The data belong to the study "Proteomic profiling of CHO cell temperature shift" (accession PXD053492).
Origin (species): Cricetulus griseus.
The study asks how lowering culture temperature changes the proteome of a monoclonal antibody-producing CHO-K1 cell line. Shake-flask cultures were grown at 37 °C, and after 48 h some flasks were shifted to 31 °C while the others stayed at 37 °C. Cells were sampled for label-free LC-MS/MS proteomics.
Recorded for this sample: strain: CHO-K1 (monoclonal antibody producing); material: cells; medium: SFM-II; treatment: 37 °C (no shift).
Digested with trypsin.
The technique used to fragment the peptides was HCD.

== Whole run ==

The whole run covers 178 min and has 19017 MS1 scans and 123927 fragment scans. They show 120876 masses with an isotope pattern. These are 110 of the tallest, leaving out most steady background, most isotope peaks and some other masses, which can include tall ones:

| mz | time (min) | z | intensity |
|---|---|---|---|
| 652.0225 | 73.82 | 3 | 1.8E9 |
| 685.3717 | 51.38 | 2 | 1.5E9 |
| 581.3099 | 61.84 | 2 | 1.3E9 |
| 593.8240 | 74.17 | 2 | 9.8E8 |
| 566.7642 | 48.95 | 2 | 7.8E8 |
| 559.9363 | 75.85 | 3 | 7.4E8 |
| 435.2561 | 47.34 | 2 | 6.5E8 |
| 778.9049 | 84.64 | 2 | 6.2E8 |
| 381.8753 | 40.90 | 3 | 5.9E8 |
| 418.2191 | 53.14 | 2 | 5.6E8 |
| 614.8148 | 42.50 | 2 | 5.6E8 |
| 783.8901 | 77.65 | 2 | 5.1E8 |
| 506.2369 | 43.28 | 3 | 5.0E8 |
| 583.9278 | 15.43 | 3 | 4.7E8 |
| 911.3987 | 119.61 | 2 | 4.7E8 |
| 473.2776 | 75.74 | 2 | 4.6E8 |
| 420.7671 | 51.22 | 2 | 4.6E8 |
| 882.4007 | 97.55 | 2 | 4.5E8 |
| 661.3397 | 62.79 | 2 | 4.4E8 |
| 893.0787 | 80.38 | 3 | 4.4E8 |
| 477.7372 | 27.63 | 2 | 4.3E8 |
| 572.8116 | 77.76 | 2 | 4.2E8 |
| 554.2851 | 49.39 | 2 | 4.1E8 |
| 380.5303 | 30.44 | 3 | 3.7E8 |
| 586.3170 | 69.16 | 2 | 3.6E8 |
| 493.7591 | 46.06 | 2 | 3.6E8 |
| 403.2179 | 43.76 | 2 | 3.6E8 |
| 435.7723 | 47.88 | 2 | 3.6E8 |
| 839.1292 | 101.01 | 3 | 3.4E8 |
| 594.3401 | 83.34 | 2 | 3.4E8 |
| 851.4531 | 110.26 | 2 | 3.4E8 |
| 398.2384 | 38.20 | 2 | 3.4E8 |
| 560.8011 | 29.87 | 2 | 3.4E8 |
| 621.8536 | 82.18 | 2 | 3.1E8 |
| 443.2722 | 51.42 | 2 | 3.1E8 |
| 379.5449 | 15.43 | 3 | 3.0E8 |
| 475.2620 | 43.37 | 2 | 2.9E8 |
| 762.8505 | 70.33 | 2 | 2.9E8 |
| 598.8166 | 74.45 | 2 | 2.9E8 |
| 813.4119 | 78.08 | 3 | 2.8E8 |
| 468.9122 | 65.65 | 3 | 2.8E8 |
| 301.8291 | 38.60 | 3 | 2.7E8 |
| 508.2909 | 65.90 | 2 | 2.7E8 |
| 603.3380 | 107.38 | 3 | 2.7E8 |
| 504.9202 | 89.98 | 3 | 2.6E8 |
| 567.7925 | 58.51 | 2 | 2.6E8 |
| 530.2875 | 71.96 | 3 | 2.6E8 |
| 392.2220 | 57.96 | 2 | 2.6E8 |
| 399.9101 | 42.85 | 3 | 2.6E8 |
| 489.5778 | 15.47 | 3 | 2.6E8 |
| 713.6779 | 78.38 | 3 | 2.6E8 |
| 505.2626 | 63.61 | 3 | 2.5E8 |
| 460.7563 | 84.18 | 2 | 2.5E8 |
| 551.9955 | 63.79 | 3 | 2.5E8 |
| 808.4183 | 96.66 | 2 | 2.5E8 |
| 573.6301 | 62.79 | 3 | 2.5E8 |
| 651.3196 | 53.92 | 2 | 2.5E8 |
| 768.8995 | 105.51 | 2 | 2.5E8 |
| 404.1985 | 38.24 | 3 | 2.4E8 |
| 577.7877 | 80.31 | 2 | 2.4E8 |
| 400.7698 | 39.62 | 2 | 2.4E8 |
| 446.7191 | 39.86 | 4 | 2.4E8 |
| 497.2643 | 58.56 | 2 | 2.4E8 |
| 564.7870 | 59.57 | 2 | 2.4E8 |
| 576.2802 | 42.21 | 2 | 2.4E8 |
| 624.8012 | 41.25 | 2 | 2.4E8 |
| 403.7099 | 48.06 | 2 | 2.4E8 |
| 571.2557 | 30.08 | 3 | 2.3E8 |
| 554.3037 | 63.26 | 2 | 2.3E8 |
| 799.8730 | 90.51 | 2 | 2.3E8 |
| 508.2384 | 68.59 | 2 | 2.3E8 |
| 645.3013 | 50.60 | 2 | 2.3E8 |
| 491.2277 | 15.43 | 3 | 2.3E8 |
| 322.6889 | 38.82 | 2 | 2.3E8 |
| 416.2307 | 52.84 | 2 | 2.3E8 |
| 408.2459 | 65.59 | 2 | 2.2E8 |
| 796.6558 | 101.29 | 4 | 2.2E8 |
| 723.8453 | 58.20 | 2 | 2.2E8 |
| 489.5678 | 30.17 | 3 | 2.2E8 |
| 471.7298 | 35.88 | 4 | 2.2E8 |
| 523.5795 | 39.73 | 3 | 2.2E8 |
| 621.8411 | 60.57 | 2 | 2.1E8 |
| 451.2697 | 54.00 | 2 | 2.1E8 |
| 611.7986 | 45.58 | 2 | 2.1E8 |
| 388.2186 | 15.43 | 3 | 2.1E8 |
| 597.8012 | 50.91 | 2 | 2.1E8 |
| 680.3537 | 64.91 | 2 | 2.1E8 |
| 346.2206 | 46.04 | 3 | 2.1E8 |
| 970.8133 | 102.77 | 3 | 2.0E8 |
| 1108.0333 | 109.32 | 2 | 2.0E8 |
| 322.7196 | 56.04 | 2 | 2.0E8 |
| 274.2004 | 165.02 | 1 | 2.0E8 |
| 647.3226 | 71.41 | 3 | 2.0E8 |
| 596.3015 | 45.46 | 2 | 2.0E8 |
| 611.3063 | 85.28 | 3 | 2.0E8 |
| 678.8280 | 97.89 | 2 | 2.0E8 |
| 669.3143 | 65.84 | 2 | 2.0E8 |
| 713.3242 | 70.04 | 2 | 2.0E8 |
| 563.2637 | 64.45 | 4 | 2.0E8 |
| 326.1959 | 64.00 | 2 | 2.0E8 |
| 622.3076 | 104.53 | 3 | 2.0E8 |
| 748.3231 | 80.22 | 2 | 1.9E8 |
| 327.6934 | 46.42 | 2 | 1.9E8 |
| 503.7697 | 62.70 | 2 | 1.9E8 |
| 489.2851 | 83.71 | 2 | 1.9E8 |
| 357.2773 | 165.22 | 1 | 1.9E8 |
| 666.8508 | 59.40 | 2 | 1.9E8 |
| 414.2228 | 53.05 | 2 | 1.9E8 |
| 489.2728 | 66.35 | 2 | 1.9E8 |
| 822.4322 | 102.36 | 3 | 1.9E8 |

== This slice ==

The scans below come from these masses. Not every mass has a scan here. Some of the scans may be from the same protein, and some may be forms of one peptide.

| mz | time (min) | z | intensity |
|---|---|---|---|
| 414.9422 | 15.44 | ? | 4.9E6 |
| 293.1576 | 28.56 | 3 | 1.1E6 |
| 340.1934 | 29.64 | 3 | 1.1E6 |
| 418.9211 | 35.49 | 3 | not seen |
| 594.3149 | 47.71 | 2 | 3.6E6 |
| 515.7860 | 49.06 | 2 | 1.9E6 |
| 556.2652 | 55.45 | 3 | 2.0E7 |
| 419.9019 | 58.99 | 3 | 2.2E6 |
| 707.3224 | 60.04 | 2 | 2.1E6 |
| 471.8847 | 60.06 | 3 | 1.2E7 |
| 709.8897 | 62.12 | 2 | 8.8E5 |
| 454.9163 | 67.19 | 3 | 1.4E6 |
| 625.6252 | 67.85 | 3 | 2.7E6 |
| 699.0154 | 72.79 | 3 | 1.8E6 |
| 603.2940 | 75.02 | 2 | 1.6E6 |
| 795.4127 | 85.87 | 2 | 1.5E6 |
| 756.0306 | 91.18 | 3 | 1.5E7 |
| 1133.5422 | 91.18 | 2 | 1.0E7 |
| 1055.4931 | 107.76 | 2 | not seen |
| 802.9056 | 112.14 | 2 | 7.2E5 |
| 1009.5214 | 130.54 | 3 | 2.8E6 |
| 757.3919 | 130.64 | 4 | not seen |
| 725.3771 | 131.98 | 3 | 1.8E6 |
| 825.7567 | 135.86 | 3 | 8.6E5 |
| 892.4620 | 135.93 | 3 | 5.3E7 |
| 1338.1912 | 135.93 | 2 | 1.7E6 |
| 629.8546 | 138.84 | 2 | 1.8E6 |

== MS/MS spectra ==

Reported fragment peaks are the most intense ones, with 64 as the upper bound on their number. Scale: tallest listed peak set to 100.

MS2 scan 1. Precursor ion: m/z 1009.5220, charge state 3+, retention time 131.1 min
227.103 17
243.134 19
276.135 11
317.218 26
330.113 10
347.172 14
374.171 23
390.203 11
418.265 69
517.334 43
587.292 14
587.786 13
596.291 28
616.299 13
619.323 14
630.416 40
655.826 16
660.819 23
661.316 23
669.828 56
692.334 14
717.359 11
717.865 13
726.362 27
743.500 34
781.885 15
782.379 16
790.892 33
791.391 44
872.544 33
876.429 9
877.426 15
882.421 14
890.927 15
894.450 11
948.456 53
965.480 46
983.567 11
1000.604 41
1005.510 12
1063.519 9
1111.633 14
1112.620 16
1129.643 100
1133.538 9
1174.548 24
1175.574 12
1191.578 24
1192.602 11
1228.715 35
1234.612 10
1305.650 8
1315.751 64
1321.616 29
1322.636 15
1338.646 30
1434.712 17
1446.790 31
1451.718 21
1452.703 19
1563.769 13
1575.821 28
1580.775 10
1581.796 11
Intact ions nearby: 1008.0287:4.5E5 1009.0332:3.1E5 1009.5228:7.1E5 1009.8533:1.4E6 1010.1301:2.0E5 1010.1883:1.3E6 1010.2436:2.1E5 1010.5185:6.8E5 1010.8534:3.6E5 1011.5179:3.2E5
Match: QFAPIHAEAPEFIEMSVEQEILVTGIK
Reliability: confident
Peaks accounted for:
y3: 317.22
y4: 418.27
y5: 517.33
y6: 630.42
y7: 743.50
y8: 872.54
y9: 1000.60
y10: 1129.64
y11: 1228.72
y12: 1315.75
y13: 1446.79
y14: 1575.82
b2: 276.14
b3: 347.17
b8: 894.45
b9: 965.48
b11: 1191.58
b11++: 596.29
b12: 1338.65
b12++: 669.83
b13: 1451.72
b13++: 726.36
b14: 1580.78
b14++: 790.89
y9-NH3: 983.57
y10-H2O: 1111.63
y10-NH3: 1112.62
b8-H2O: 876.43
b8-NH3: 877.43
b9-NH3: 948.46
b11-NH3: 1174.55
b11-H2O++: 587.29
b11-NH3++: 587.79
b12-NH3: 1321.62
b12-H2O++: 660.82
b12-NH3++: 661.32
b13-NH3: 1434.71
b13-H2O++: 717.36
b13-NH3++: 717.87
b14-NH3: 1563.77
b14-H2O++: 781.89
b14-NH3++: 782.38
b16-H2O++: 890.93
b20-H2O++: 1133.54
PE internal: 227.10
IE internal: 243.13
PEF internal: 374.17
EFI internal: 390.20
PEFIE internal: 616.30
PIHAEA internal: 619.32
b14++ iso1: 791.39

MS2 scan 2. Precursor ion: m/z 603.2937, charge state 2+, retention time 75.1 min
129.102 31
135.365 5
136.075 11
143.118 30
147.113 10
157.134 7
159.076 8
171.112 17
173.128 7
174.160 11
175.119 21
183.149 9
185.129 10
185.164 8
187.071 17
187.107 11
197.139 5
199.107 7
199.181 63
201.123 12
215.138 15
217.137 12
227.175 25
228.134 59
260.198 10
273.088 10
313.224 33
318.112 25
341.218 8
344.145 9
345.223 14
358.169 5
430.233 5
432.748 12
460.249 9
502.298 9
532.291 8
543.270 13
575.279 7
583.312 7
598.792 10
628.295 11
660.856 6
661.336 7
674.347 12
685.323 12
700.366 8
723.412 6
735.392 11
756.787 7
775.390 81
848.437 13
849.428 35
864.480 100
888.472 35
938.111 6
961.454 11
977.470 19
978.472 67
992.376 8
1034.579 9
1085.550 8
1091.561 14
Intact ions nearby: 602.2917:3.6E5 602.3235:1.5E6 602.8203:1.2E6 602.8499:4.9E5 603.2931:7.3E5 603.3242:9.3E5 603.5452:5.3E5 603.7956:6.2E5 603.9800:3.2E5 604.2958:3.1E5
Match: DAMITVDDGIR
Reliability: confident
Peaks accounted for:
y1: 175.12
y3: 345.22
y4: 460.25
y5: 575.28
y6: 674.35
y7: 775.39
y8: 888.47
b2: 187.07
b3: 318.11
a2: 159.08

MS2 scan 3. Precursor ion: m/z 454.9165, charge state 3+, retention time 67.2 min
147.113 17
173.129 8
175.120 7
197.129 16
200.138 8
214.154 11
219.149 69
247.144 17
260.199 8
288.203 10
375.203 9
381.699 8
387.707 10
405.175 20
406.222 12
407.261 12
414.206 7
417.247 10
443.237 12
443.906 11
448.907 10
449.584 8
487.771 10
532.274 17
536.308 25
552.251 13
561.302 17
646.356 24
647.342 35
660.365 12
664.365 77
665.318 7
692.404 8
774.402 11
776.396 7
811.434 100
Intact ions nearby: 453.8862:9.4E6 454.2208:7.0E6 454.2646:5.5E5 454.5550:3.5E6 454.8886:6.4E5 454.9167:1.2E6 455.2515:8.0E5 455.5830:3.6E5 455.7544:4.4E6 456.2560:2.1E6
Match: QLFSLNKDELR
Reliability: confident
Peaks accounted for:
y1: 175.12
y2: 288.20
y3: 417.25
y4: 532.27
y5: 660.37
y6: 774.40
y6++: 387.71
y8++: 487.77
y9++: 561.30
a2: 214.15
precursor-H2O+++: 448.91

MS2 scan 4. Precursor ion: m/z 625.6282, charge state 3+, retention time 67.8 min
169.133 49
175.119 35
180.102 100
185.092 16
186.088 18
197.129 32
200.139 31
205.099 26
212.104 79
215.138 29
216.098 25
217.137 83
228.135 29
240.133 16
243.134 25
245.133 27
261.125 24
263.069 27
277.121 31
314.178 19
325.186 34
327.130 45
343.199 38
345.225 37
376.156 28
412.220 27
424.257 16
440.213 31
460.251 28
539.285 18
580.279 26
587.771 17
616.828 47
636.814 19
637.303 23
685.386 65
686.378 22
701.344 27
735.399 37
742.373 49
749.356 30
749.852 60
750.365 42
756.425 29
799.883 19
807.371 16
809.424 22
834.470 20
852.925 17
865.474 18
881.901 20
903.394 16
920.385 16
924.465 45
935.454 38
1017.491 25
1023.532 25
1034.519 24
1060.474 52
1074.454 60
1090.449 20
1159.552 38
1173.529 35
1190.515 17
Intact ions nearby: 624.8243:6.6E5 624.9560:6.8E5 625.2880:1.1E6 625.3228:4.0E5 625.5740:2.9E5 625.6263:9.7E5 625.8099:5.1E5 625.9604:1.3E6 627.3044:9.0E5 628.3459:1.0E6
Match: IM[Dioxidation]DPNIVGNEHYDVAR
Reliability: probable
Peaks accounted for:
y1: 175.12
y3: 345.23
y4: 460.25
y9: 1060.47
y10: 1159.55
y10++: 580.28
y11++: 636.81
y13++: 742.37
y14++: 799.88
b2: 277.12

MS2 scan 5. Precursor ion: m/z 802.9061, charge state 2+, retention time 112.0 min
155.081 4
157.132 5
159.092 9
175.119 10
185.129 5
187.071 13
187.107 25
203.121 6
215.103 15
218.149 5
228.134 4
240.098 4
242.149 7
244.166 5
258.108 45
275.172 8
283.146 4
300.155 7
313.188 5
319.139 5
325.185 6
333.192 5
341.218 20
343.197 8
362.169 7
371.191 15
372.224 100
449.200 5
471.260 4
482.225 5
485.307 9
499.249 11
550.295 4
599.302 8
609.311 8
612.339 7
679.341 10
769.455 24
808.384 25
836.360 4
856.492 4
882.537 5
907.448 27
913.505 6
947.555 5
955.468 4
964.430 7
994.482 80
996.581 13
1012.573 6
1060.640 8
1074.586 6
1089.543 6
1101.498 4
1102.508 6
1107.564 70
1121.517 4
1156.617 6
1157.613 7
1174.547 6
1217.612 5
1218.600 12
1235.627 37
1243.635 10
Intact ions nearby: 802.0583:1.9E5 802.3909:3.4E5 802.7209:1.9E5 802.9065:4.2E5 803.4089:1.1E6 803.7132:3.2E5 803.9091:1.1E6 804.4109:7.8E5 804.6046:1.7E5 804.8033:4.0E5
Match: DVFSC[Carbamidomethyl]NIGNLLPGAK
Reliability: confident
Peaks accounted for:
y2: 218.15
y3: 275.17
y4: 372.22
y5: 485.31
y8: 769.46
y9: 882.54
y10: 996.58
y11: 1156.62
y12: 1243.64
b2: 215.10
b3: 362.17
b4: 449.20
b7: 836.36
b10-H2O: 1102.51
a2: 187.11
NLL internal: 341.22
y11 iso1: 1157.61
Likely also present: ADALQLSVEEFVER/2 at m/z 803.40, with y1 175.12, b2 187.07, b3 258.11, b4 371.19, b5 499.25, y4 550.30, y5 679.34, y6 808.38, y7 907.45, y8 994.48, y9 1107.56, y10 1235.63

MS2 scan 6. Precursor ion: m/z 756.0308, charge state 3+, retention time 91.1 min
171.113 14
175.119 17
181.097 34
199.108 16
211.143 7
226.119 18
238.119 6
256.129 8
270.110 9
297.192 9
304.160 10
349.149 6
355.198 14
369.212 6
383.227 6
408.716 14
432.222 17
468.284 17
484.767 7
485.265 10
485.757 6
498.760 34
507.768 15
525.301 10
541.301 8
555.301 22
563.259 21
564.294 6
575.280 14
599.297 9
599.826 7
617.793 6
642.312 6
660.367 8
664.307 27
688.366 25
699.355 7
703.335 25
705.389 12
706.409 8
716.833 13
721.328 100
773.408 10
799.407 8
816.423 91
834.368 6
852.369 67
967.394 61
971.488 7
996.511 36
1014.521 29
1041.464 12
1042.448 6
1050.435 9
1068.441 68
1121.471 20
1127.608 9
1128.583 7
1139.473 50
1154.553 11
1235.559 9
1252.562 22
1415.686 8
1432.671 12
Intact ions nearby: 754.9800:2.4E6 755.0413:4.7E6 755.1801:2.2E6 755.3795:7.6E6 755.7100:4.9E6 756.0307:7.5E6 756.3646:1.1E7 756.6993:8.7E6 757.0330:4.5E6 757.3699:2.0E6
Match: IPSAVGYQPTLATDMGTMQER
Reliability: confident
Peaks accounted for:
y1: 175.12
y2: 304.16
y3: 432.22
y4: 563.26
y5: 664.31
y6: 721.33
y7: 852.37
y8: 967.39
y9: 1068.44
y10: 1139.47
y11: 1252.56
b2: 211.14
b4: 369.21
b5: 468.28
b6: 525.30
b7: 688.37
b8: 816.42
b10: 1014.52
b11: 1127.61
y9-H2O: 1050.44
y10-H2O: 1121.47
y13-H2O++: 716.83
b10-H2O: 996.51
a7: 660.37
AV internal: 171.11
PT-H2O internal: 181.10
PT internal: 199.11
QP internal: 226.12
PSA-H2O internal: 238.12
PSA internal: 256.13
GYQ internal: 349.15
PSAV internal: 355.20
PTLA internal: 383.23
PSAVGY internal: 575.28
PTLATD internal: 599.30

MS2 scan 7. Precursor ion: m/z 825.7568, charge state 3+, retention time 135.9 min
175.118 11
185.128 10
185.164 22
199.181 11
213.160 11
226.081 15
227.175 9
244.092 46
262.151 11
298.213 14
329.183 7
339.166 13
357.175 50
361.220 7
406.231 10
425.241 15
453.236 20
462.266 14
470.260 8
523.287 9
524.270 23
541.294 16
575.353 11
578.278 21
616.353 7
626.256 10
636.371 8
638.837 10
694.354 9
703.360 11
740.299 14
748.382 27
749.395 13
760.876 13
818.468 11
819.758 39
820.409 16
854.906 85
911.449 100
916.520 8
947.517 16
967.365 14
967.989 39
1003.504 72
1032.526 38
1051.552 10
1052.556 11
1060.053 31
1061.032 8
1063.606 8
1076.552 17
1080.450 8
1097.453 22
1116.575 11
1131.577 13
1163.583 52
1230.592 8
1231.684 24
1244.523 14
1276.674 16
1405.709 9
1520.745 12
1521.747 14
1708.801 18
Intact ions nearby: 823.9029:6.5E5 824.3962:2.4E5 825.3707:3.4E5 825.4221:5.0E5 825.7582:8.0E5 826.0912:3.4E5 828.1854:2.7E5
Match: QDIIAILGMDELSEEDKLTVSR
Reliability: confident
Peaks accounted for:
y1: 175.12
y2: 262.15
y3: 361.22
y4: 462.27
y5: 575.35
y7: 818.47
y8: 947.52
y9: 1076.55
y10: 1163.58
y11: 1276.67
y11++: 638.84
y12: 1405.71
y12++: 703.36
y13: 1520.75
y13++: 760.88
y15: 1708.80
y15++: 854.91
y16++: 911.45
y17++: 967.99
y18++: 1003.50
y19++: 1060.05
y20++: 1116.58
b2: 244.09
b3: 357.18
b4: 470.26
b5: 541.29
y12-H2O++: 694.35
y19-NH3++: 1051.55
b2-H2O: 226.08
b3-H2O: 339.17
b4-NH3: 453.24
b5-H2O: 523.29
b5-NH3: 524.27
b6-H2O: 636.37
b10-H2O: 1052.56
a3: 329.18
precursor-H2O+++: 819.76
IA internal: 185.13
II-CO internal: 199.18
II internal: 227.18
IIA internal: 298.21
y13 iso1: 1521.75

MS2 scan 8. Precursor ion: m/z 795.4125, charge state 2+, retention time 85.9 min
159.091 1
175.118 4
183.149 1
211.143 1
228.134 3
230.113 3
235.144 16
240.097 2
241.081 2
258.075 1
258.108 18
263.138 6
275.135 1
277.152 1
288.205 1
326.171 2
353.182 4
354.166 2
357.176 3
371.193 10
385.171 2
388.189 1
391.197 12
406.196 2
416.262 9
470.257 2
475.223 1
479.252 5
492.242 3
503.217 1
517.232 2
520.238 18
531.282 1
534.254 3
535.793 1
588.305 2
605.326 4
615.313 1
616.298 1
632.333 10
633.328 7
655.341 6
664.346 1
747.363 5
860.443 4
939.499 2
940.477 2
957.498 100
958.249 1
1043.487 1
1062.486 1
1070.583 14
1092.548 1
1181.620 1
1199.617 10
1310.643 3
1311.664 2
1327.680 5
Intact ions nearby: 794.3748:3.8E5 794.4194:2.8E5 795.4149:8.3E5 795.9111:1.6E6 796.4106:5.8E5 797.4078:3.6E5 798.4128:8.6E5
Match: YVQELPLDTDGALR
Reliability: confident
Peaks accounted for:
y1: 175.12
y2: 288.21
y4: 416.26
y5: 531.28
y6: 632.33
y7: 747.36
y8: 860.44
y9: 957.50
y9++: 479.25
y10: 1070.58
y10++: 535.79
y11: 1199.62
y12: 1327.68
y12++: 664.35
b2: 263.14
b3: 391.20
b4: 520.24
b5: 633.33
y9-H2O: 939.50
y11-H2O: 1181.62
y12-NH3: 1310.64
y12-H2O++: 655.34
b4-NH3: 503.22
b5-H2O: 615.31
b5-NH3: 616.30
b8-H2O: 940.48
a2: 235.14
a4: 492.24
a5: 605.33
LP-CO internal: 183.15
LP internal: 211.14
VQ internal: 228.13
QE-CO internal: 230.11
QE-H2O internal: 240.10
QE internal: 258.11
PLD internal: 326.17
QEL-H2O internal: 353.18
VQE internal: 357.18
QEL internal: 371.19
VQEL internal: 470.26

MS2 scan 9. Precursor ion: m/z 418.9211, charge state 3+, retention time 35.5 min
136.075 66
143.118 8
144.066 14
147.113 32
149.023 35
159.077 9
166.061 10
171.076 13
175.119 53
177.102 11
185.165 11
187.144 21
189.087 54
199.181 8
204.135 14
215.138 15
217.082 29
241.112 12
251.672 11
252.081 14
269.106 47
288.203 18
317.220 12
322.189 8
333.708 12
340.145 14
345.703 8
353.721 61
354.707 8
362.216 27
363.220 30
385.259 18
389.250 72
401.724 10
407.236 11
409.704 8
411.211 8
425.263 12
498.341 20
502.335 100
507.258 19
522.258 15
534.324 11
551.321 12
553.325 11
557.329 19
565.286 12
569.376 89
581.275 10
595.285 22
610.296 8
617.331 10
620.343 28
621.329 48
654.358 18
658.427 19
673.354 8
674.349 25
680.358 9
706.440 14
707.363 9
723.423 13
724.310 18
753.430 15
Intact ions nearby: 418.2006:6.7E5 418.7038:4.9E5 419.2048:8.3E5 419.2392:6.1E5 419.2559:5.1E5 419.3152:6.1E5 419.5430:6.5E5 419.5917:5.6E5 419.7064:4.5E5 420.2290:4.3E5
Match: KKGPGEGVLTLR
Reliability: confident
Peaks accounted for:
y1: 175.12
y2: 288.20
y3: 389.25
y4: 502.34
y4++: 251.67
y6: 658.43
b7: 654.36
b8: 753.43

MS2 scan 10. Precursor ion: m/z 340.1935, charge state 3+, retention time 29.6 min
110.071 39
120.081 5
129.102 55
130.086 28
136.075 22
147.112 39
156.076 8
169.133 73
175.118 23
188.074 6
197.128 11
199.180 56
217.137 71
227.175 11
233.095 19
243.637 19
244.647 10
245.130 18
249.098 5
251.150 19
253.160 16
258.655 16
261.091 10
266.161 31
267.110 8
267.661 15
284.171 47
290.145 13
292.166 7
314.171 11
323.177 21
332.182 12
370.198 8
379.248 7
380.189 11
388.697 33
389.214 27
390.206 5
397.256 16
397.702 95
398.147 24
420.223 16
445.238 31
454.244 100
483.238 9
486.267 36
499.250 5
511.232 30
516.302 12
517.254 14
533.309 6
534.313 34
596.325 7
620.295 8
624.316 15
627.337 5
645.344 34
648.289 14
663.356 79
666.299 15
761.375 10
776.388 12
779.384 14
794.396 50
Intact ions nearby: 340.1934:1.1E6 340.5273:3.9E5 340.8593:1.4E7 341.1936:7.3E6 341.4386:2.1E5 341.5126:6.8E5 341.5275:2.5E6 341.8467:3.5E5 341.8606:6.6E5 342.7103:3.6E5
Match: YKQLPVDR
Reliability: probable
Peaks accounted for:
y1: 175.12
y2: 290.15
y3: 389.21
y4: 486.27
y4++: 243.64
b2: 292.17
b3: 420.22
b4: 533.31
immonium Y: 136.08
Likely also present: ILMEHIHK/3 at m/z 340.86, with y1 147.11, b2 227.18, y2 284.17, y3 397.26, y4 534.31, b5 624.32, y5 663.36, y6 794.40

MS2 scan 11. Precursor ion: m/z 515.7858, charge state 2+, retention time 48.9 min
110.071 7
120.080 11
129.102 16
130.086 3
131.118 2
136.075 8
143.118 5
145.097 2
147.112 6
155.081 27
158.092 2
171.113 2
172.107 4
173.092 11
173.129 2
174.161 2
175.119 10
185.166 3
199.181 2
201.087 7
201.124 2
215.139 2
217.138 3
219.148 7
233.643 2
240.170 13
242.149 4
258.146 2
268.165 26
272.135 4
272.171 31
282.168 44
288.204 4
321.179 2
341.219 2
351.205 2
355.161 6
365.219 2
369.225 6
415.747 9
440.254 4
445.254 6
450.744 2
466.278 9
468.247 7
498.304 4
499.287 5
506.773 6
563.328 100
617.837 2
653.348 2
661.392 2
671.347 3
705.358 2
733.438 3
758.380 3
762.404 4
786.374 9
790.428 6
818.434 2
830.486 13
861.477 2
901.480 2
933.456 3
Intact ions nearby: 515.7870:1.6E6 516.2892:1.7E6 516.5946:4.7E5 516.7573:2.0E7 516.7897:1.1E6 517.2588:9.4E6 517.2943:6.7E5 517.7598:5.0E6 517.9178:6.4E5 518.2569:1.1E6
Match: AEPGIPPPPR
Reliability: confident
Peaks accounted for:
y1: 175.12
y2: 272.17
y3: 369.23
y4: 466.28
y5: 563.33
y5++: 282.17
y7: 733.44
y8: 830.49
y8++: 415.75
b2: 201.09
b4: 355.16
b5: 468.25
y1-NH3: 158.09
a2: 173.09
GI-CO internal: 143.12
PG internal: 155.08
GI internal: 171.11
PGI internal: 268.17
PGIP internal: 365.22

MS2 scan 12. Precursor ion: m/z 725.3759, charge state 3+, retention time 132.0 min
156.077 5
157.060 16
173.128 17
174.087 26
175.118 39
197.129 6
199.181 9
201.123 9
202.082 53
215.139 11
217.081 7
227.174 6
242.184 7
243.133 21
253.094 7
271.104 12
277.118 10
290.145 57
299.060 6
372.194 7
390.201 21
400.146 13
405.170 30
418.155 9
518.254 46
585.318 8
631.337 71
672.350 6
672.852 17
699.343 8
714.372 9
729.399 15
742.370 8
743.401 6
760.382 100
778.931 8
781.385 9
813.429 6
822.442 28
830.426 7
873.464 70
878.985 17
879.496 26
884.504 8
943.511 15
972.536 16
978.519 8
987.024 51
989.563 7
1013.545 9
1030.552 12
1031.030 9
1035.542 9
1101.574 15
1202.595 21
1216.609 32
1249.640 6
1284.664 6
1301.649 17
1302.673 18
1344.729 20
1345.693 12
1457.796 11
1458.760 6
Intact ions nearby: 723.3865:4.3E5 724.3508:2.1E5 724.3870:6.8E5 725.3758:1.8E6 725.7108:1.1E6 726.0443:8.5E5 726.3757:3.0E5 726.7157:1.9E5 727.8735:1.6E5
Match: NSSELSVLKDEVLEILDDR
Reliability: confident
Peaks accounted for:
y1: 175.12
y2: 290.15
y3: 405.17
y4: 518.25
y5: 631.34
y6: 760.38
y7: 873.46
y8: 972.54
y9: 1101.57
y10: 1216.61
y11++: 672.85
y12: 1457.80
y12++: 729.40
y13++: 778.93
y14++: 822.44
y15++: 878.99
y16++: 943.51
y17++: 987.02
y18++: 1030.55
b2: 202.08
b4: 418.16
b8: 830.43
b11: 1202.60
b12: 1301.65
y6-H2O: 742.37
y14-H2O++: 813.43
y17-NH3++: 978.52
b3-H2O: 271.10
b4-H2O: 400.15
a2: 174.09
LS-CO internal: 173.13
IL-CO internal: 199.18
LS internal: 201.12
EL-CO internal: 215.14
SE internal: 217.08
IL internal: 227.17
LK internal: 242.18
EL internal: 243.13

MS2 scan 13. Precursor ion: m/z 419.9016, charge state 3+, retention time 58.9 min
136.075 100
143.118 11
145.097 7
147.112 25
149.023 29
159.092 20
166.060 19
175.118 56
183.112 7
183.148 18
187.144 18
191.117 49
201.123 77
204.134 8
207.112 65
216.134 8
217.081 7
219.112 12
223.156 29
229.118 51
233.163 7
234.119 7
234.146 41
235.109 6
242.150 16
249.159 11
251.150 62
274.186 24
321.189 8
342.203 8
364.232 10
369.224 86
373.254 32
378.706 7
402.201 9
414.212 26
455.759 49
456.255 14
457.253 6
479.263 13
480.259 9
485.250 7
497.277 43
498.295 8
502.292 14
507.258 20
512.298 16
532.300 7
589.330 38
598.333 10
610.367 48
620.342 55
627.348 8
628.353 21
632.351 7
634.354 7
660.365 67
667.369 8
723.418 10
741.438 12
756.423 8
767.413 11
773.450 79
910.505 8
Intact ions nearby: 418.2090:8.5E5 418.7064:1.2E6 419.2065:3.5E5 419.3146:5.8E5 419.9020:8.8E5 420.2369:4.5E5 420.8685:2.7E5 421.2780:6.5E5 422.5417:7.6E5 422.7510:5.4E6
Match: AYLHIASEVVR
Reliability: confident
Peaks accounted for:
y1: 175.12
y2: 274.19
y3: 373.25
y4: 502.29
y5: 589.33
y6: 660.37
y7: 773.45
y8: 910.51
y8++: 455.76
y9++: 512.30
b2: 235.11
b4: 485.25
b5: 598.33
b7++: 378.71
y7-NH3: 756.42
b4-H2O++: 234.12
a2: 207.11
a4: 457.25
LHI internal: 364.23
YLH internal: 414.21
immonium Y: 136.08

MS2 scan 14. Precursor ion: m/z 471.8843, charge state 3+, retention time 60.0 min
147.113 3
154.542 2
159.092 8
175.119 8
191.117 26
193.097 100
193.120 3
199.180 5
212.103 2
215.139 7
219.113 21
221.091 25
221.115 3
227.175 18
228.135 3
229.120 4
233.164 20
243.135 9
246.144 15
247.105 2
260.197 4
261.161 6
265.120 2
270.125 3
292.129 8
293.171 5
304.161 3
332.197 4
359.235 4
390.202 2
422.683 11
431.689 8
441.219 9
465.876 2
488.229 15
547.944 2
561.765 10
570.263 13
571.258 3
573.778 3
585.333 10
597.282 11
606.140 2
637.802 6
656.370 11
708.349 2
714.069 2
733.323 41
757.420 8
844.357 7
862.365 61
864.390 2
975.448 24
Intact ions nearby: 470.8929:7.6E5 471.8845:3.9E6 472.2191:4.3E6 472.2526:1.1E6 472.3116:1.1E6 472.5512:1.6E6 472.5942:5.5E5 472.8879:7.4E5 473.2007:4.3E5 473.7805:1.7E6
Match: GYAFIEYEHER
Reliability: confident
Peaks accounted for:
y1: 175.12
y2: 304.16
y3: 441.22
y3++: 221.12
y4: 570.26
y5: 733.32
y6: 862.37
y6++: 431.69
y7: 975.45
y7++: 488.23
y8++: 561.77
y9++: 597.28
b2: 221.09
b3: 292.13
y6-H2O: 844.36
y6-H2O++: 422.68
a2: 193.10
precursor-H2O+++: 465.88
AF-CO internal: 191.12
IE-CO internal: 215.14
AF internal: 219.11
FI-CO internal: 233.16
IE internal: 243.14
FI internal: 261.16
AFI internal: 332.20
FIE internal: 390.20

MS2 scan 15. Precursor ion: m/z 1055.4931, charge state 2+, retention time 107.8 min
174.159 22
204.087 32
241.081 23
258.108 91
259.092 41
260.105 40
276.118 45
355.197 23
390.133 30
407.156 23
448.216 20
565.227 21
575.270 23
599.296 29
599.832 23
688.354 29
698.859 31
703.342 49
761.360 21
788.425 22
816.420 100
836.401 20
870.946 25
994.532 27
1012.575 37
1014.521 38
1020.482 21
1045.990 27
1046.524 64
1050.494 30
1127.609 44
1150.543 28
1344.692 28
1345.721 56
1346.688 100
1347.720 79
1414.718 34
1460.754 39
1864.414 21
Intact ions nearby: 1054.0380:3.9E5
Compared with scan 6, the neutral mass is about 156.10 Da lighter. Shared peaks include that scan's b7, b8, b10 and b11. Moved by the same mass: that scan's y3 to 276.12 (y2 here), y4 to 407.16 (y3 here), y6 to 565.23 (y5 here).
Match: IPSAVGYQPTLATDMGTMQE
Reliability: probable
Peaks accounted for:
y2: 276.12
y3: 407.16
y5: 565.23
b7: 688.35
b8: 816.42
b10: 1014.52
b11: 1127.61
b14: 1414.72
y2-H2O: 258.11
y2-NH3: 259.09
y3-NH3: 390.13
a8: 788.43
PSAV internal: 355.20
VGYQ internal: 448.22

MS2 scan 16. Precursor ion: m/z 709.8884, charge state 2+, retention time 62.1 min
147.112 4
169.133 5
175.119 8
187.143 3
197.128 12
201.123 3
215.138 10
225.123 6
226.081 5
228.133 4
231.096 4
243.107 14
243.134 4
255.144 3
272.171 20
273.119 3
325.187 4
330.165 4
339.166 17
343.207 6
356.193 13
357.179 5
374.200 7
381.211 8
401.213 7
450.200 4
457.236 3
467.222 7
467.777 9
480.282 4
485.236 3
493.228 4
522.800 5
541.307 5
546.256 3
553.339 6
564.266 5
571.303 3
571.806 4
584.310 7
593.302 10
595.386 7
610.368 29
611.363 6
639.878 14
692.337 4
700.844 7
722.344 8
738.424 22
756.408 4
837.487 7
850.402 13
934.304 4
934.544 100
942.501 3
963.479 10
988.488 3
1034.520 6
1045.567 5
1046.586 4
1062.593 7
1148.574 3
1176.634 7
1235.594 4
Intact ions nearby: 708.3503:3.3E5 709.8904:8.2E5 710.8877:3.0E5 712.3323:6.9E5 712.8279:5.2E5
Match: ELNQPVQGPLAPR
Reliability: confident
Peaks accounted for:
y1: 175.12
y2: 272.17
y3: 343.21
y5: 553.34
y6: 610.37
y7: 738.42
y8: 837.49
y9: 934.54
y9++: 467.78
y10: 1062.59
y11: 1176.63
b2: 243.13
b3: 357.18
b4: 485.24
b9: 963.48
y2-NH3: 255.14
y10-NH3: 1045.57
b2-H2O: 225.12
b3-H2O: 339.17
b4-H2O: 467.22
a2: 215.14
a4: 457.24
PV-CO internal: 169.13
PV internal: 197.13
LN internal: 228.13
NQ internal: 243.11
QPV internal: 325.19
LNQ internal: 356.19

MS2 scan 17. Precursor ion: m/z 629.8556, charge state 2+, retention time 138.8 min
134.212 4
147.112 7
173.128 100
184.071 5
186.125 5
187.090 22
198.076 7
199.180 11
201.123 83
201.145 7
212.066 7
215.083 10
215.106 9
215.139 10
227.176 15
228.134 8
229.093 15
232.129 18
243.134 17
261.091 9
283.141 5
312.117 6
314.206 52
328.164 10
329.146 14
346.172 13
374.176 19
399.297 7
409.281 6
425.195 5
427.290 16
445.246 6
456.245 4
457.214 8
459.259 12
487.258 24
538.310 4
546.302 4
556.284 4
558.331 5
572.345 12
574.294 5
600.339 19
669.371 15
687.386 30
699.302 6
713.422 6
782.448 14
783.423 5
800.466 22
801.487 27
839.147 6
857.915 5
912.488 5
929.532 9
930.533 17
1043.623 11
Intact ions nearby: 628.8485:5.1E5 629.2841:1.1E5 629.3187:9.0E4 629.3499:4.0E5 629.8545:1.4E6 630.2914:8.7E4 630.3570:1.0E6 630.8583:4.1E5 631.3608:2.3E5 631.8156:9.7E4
Match: TVLIMELINNV
Reliability: confident
Peaks accounted for:
y2: 232.13
y3: 346.17
y4: 459.26
y5: 572.35
b2: 201.12
b3: 314.21
b4: 427.29
b5: 558.33
b6: 687.39
b7: 800.47
y2-NH3: 215.11
y3-H2O: 328.16
y3-NH3: 329.15
b4-H2O: 409.28
b6-H2O: 669.37
b7-H2O: 782.45
a2: 173.13
a4: 399.30
LI-CO internal: 199.18
EL-CO internal: 215.14
LI internal: 227.18
IN internal: 228.13
NN internal: 229.09
EL internal: 243.13
ME internal: 261.09
IME internal: 374.18
LIME internal: 487.26

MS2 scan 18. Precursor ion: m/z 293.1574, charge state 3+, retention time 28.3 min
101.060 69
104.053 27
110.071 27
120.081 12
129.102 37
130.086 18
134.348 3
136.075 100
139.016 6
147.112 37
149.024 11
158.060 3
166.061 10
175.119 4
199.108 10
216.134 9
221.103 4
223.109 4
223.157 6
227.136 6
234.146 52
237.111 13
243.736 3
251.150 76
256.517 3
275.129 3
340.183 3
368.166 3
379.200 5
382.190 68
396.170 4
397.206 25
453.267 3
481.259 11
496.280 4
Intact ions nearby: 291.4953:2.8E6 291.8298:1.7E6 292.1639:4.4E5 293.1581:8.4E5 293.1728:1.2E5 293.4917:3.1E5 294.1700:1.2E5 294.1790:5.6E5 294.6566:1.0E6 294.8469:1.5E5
Match: IHMVYSK
Reliability: confident
Peaks accounted for:
y1: 147.11
y2: 234.15
y3: 397.21
y3++: 199.11
y4: 496.28
b2: 251.15
b3: 382.19
b4: 481.26
y1-H2O: 129.10
y1-NH3: 130.09
y2-H2O: 216.13
y3-H2O: 379.20
a2: 223.16
a4: 453.27
immonium M: 104.05
immonium H: 110.07
immonium Y: 136.08

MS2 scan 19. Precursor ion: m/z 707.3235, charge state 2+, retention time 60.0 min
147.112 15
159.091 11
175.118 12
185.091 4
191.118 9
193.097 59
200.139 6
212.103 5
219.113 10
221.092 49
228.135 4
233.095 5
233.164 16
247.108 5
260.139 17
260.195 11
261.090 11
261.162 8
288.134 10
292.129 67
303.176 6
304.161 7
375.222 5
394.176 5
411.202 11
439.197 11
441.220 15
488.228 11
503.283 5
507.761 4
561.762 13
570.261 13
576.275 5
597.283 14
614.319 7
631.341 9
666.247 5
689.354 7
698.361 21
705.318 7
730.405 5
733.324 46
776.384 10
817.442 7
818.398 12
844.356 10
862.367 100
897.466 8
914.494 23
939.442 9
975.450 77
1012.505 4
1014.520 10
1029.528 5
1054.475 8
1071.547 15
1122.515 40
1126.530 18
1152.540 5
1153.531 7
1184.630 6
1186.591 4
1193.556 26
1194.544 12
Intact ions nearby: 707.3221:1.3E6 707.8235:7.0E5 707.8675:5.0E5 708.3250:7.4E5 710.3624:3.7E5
The same neutral mass as scan 14, in a different charge state and at about the same time. Recurring here: scan 14's y3, y4, y5, y6, y7, y7++, y8++ and y9++.
Match: GYAFIEYEHER
Reliability: confident
Peaks accounted for:
y1: 175.12
y2: 304.16
y3: 441.22
y4: 570.26
y5: 733.32
y6: 862.37
y7: 975.45
y7++: 488.23
y8: 1122.52
y8++: 561.76
y9: 1193.56
y9++: 597.28
b2: 221.09
b3: 292.13
b4: 439.20
y6-H2O: 844.36
a2: 193.10
a4: 411.20
AF-CO internal: 191.12
AF internal: 219.11
Likely also present: QTLGPVLESGGEAR/2 at m/z 707.37, with y6 576.28, y7 705.32, y8 818.40, y10 1014.52, y11 1071.55, y12 1184.63

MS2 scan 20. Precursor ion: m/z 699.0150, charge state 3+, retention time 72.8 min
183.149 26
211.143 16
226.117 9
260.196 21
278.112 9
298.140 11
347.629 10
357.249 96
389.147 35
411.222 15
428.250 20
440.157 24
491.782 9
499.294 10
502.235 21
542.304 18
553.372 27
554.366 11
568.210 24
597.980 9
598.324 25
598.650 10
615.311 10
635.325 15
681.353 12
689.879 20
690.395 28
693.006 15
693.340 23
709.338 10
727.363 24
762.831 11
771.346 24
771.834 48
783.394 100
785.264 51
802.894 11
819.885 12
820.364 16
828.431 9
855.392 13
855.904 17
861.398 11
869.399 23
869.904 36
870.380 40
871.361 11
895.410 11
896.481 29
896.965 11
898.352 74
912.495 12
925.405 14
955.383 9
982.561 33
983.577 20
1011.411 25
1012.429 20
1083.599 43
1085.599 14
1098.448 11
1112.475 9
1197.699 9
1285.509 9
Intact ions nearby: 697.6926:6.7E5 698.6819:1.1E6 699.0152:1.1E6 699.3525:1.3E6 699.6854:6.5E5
Match: not identified

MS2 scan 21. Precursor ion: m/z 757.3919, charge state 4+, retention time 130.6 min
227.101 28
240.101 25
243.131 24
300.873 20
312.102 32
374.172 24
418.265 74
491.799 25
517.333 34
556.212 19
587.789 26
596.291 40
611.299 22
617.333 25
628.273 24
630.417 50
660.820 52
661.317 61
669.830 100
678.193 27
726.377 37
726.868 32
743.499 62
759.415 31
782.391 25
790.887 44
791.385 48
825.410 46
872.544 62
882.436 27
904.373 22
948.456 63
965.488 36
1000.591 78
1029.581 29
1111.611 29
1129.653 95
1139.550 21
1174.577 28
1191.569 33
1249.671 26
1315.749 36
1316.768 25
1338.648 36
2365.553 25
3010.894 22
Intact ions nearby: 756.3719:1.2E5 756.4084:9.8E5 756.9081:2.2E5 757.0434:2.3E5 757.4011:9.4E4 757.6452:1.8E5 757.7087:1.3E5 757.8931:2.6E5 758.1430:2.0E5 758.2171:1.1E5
Same neutral mass as scan 1, at another charge and at about the same time. The peaks in common include that scan's y4, y5, y6, y7, y8, y9, y10 and y12.
Match: QFAPIHAEAPEFIEMSVEQEILVTGIK
Reliability: confident
Peaks accounted for:
y4: 418.27
y5: 517.33
y6: 630.42
y7: 743.50
y8: 872.54
y9: 1000.59
y10: 1129.65
y12: 1315.75
b9: 965.49
b11: 1191.57
b11++: 596.29
b12: 1338.65
b12++: 669.83
b13++: 726.38
b14++: 790.89
y9-H2O++: 491.80
b9-NH3: 948.46
b11-NH3++: 587.79
b12-H2O++: 660.82
b12-NH3++: 661.32
PE internal: 227.10
IE internal: 243.13
PEF internal: 374.17
b14++ iso1: 791.39

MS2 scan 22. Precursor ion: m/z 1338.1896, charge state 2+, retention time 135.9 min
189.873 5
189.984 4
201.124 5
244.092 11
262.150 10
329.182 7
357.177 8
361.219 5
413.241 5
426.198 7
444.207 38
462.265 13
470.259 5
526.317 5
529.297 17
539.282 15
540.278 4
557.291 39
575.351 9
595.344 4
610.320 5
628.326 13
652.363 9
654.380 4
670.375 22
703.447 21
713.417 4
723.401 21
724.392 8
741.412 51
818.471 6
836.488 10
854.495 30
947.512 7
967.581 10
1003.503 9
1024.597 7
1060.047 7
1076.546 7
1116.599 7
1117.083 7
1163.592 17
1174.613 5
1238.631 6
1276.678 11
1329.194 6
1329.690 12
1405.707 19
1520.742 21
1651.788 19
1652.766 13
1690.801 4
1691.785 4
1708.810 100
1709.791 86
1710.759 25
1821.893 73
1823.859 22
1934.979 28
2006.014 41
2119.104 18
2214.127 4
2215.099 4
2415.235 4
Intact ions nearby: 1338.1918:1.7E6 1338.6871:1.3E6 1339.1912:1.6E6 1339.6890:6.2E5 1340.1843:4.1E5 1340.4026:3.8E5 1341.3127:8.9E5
Relative to scan 7, the neutral mass is about 200.12 Da heavier. The peaks in common include scan 7's y10, y11, y12, y13, y15, y18++, y19++ and y20++. Shifted by that mass: scan 7's b2 to 444.21 (b4 here), b3 to 557.29 (b5 here), b4 to 670.38 (b6 here), b5 to 741.41 (b7 here).
Match: SLQDIIAILGMDELSEEDKLTVSR
Reliability: confident
Peaks accounted for:
y2: 262.15
y3: 361.22
y4: 462.27
y5: 575.35
y6: 703.45
y7: 818.47
y8: 947.51
y9: 1076.55
y10: 1163.59
y11: 1276.68
y12: 1405.71
y13: 1520.74
y14: 1651.79
y15: 1708.81
y16: 1821.89
y17: 1934.98
y18: 2006.01
y18++: 1003.50
y19: 2119.10
y19++: 1060.05
y20++: 1116.60
b2: 201.12
b3: 329.18
b4: 444.21
b5: 557.29
b6: 670.38
b7: 741.41
b8: 854.50
b9: 967.58
b10: 1024.60
b20: 2214.13
y15-H2O: 1690.80
y15-NH3: 1691.79
b4-H2O: 426.20
b5-H2O: 539.28
b6-H2O: 652.36
b7-H2O: 723.40
b7-NH3: 724.39
b8-H2O: 836.49
a5: 529.30
a7: 713.42
precursor-H2O++: 1329.19
precursor-NH3++: 1329.69
QD internal: 244.09
LQD internal: 357.18
DIIA internal: 413.24
LQDI internal: 470.26

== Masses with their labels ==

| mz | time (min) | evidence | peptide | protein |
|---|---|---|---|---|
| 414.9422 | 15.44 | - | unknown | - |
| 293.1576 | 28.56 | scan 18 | IHMVYSK | Snrnp70 |
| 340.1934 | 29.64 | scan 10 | YKQLPVDR | Epidermal growth factor receptor kinase substrate 8 (A0A061I028) |
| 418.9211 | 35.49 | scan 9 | KKGPGEGVLTLR | Epidermal growth factor receptor kinase substrate 8 (A0A061I028) |
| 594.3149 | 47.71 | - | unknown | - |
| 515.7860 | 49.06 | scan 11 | AEPGIPPPPR | Epidermal growth factor receptor kinase substrate 8 (A0A061I028) |
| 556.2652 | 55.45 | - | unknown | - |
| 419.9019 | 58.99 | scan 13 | AYLHIASEVVR | Iron-sulfur cluster transfer protein NUBPL (A0A8C2LGH1) |
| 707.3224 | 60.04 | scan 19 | GYAFIEYEHER | Snrnp70 |
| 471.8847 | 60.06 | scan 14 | GYAFIEYEHER | Snrnp70 |
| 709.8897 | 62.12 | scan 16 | ELNQPVQGPLAPR | von Willebrand factor A domain-containing protein 5A (G3IC91) |
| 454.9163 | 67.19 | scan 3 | QLFSLNKDELR | Epidermal growth factor receptor kinase substrate 8 (A0A061I028) |
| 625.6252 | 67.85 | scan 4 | IM[Dioxidation]DPNIVGNEHYDVAR | ATP synthase subunit beta (G3HRN0) |
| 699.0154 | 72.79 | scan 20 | unknown | - |
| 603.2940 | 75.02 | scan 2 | DAMITVDDGIR | Epidermal growth factor receptor kinase substrate 8 (A0A061I028) |
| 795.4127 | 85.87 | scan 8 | YVQELPLDTDGALR | von Willebrand factor A domain-containing protein 5A (G3IC91) |
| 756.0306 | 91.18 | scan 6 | IPSAVGYQPTLATDMGTMQER | ATP synthase subunit beta (G3HRN0) |
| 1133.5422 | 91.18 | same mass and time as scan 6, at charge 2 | IPSAVGYQPTLATDMGTMQER | ATP synthase subunit beta (G3HRN0) |
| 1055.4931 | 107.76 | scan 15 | IPSAVGYQPTLATDMGTMQE | ATP synthase subunit beta (G3HRN0) |
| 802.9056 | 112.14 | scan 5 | DVFSC[Carbamidomethyl]NIGNLLPGAK | von Willebrand factor A domain-containing protein 5A (G3IC91) |
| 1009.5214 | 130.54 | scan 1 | QFAPIHAEAPEFIEMSVEQEILVTGIK | ATP synthase subunit beta (G3HRN0) |
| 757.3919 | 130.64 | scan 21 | QFAPIHAEAPEFIEMSVEQEILVTGIK | ATP synthase subunit beta (G3HRN0) |
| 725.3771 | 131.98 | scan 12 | NSSELSVLKDEVLEILDDR | Epidermal growth factor receptor kinase substrate 8 (A0A061I028) |
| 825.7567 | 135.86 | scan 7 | QDIIAILGMDELSEEDKLTVSR | ATP synthase subunit beta (G3HRN0) |
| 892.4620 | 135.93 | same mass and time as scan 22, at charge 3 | SLQDIIAILGMDELSEEDKLTVSR | ATP synthase subunit beta (G3HRN0) |
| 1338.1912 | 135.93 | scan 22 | SLQDIIAILGMDELSEEDKLTVSR | ATP synthase subunit beta (G3HRN0) |
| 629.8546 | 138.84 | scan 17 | TVLIMELINNV | ATP synthase subunit beta (G3HRN0) |

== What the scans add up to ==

- Scans 1, 4, 6, 7, 15, 17, 21 and 22: 7 peptides of ATP synthase subunit beta (I79_013474, G3HRN0). These scans cover residues 167-193, 218-228, 330-350, 412-427 and 438-461 of its 534 residues.
- Scans 2, 3, 9, 10, 11 and 12: 6 peptides of Epidermal growth factor receptor kinase substrate 8 (H671_8g19417, A0A061I028). These scans cover residues 79-89, 207-216, 310-321, 547-565, 676-683 and 755-765 of its 823 residues.
- Scans 5, 8 and 16: 3 peptides of von Willebrand factor A domain-containing protein 5A (I79_021281, G3IC91). These scans cover residues 108-122, 129-142 and 649-661 of its 832 residues.
- Scans 14, 18 and 19: 2 peptides of U1 small nuclear ribonucleoprotein 70 kDa (Snrnp70, G3HZY5). These scans cover residues 132-138 and 145-155 of its 445 residues.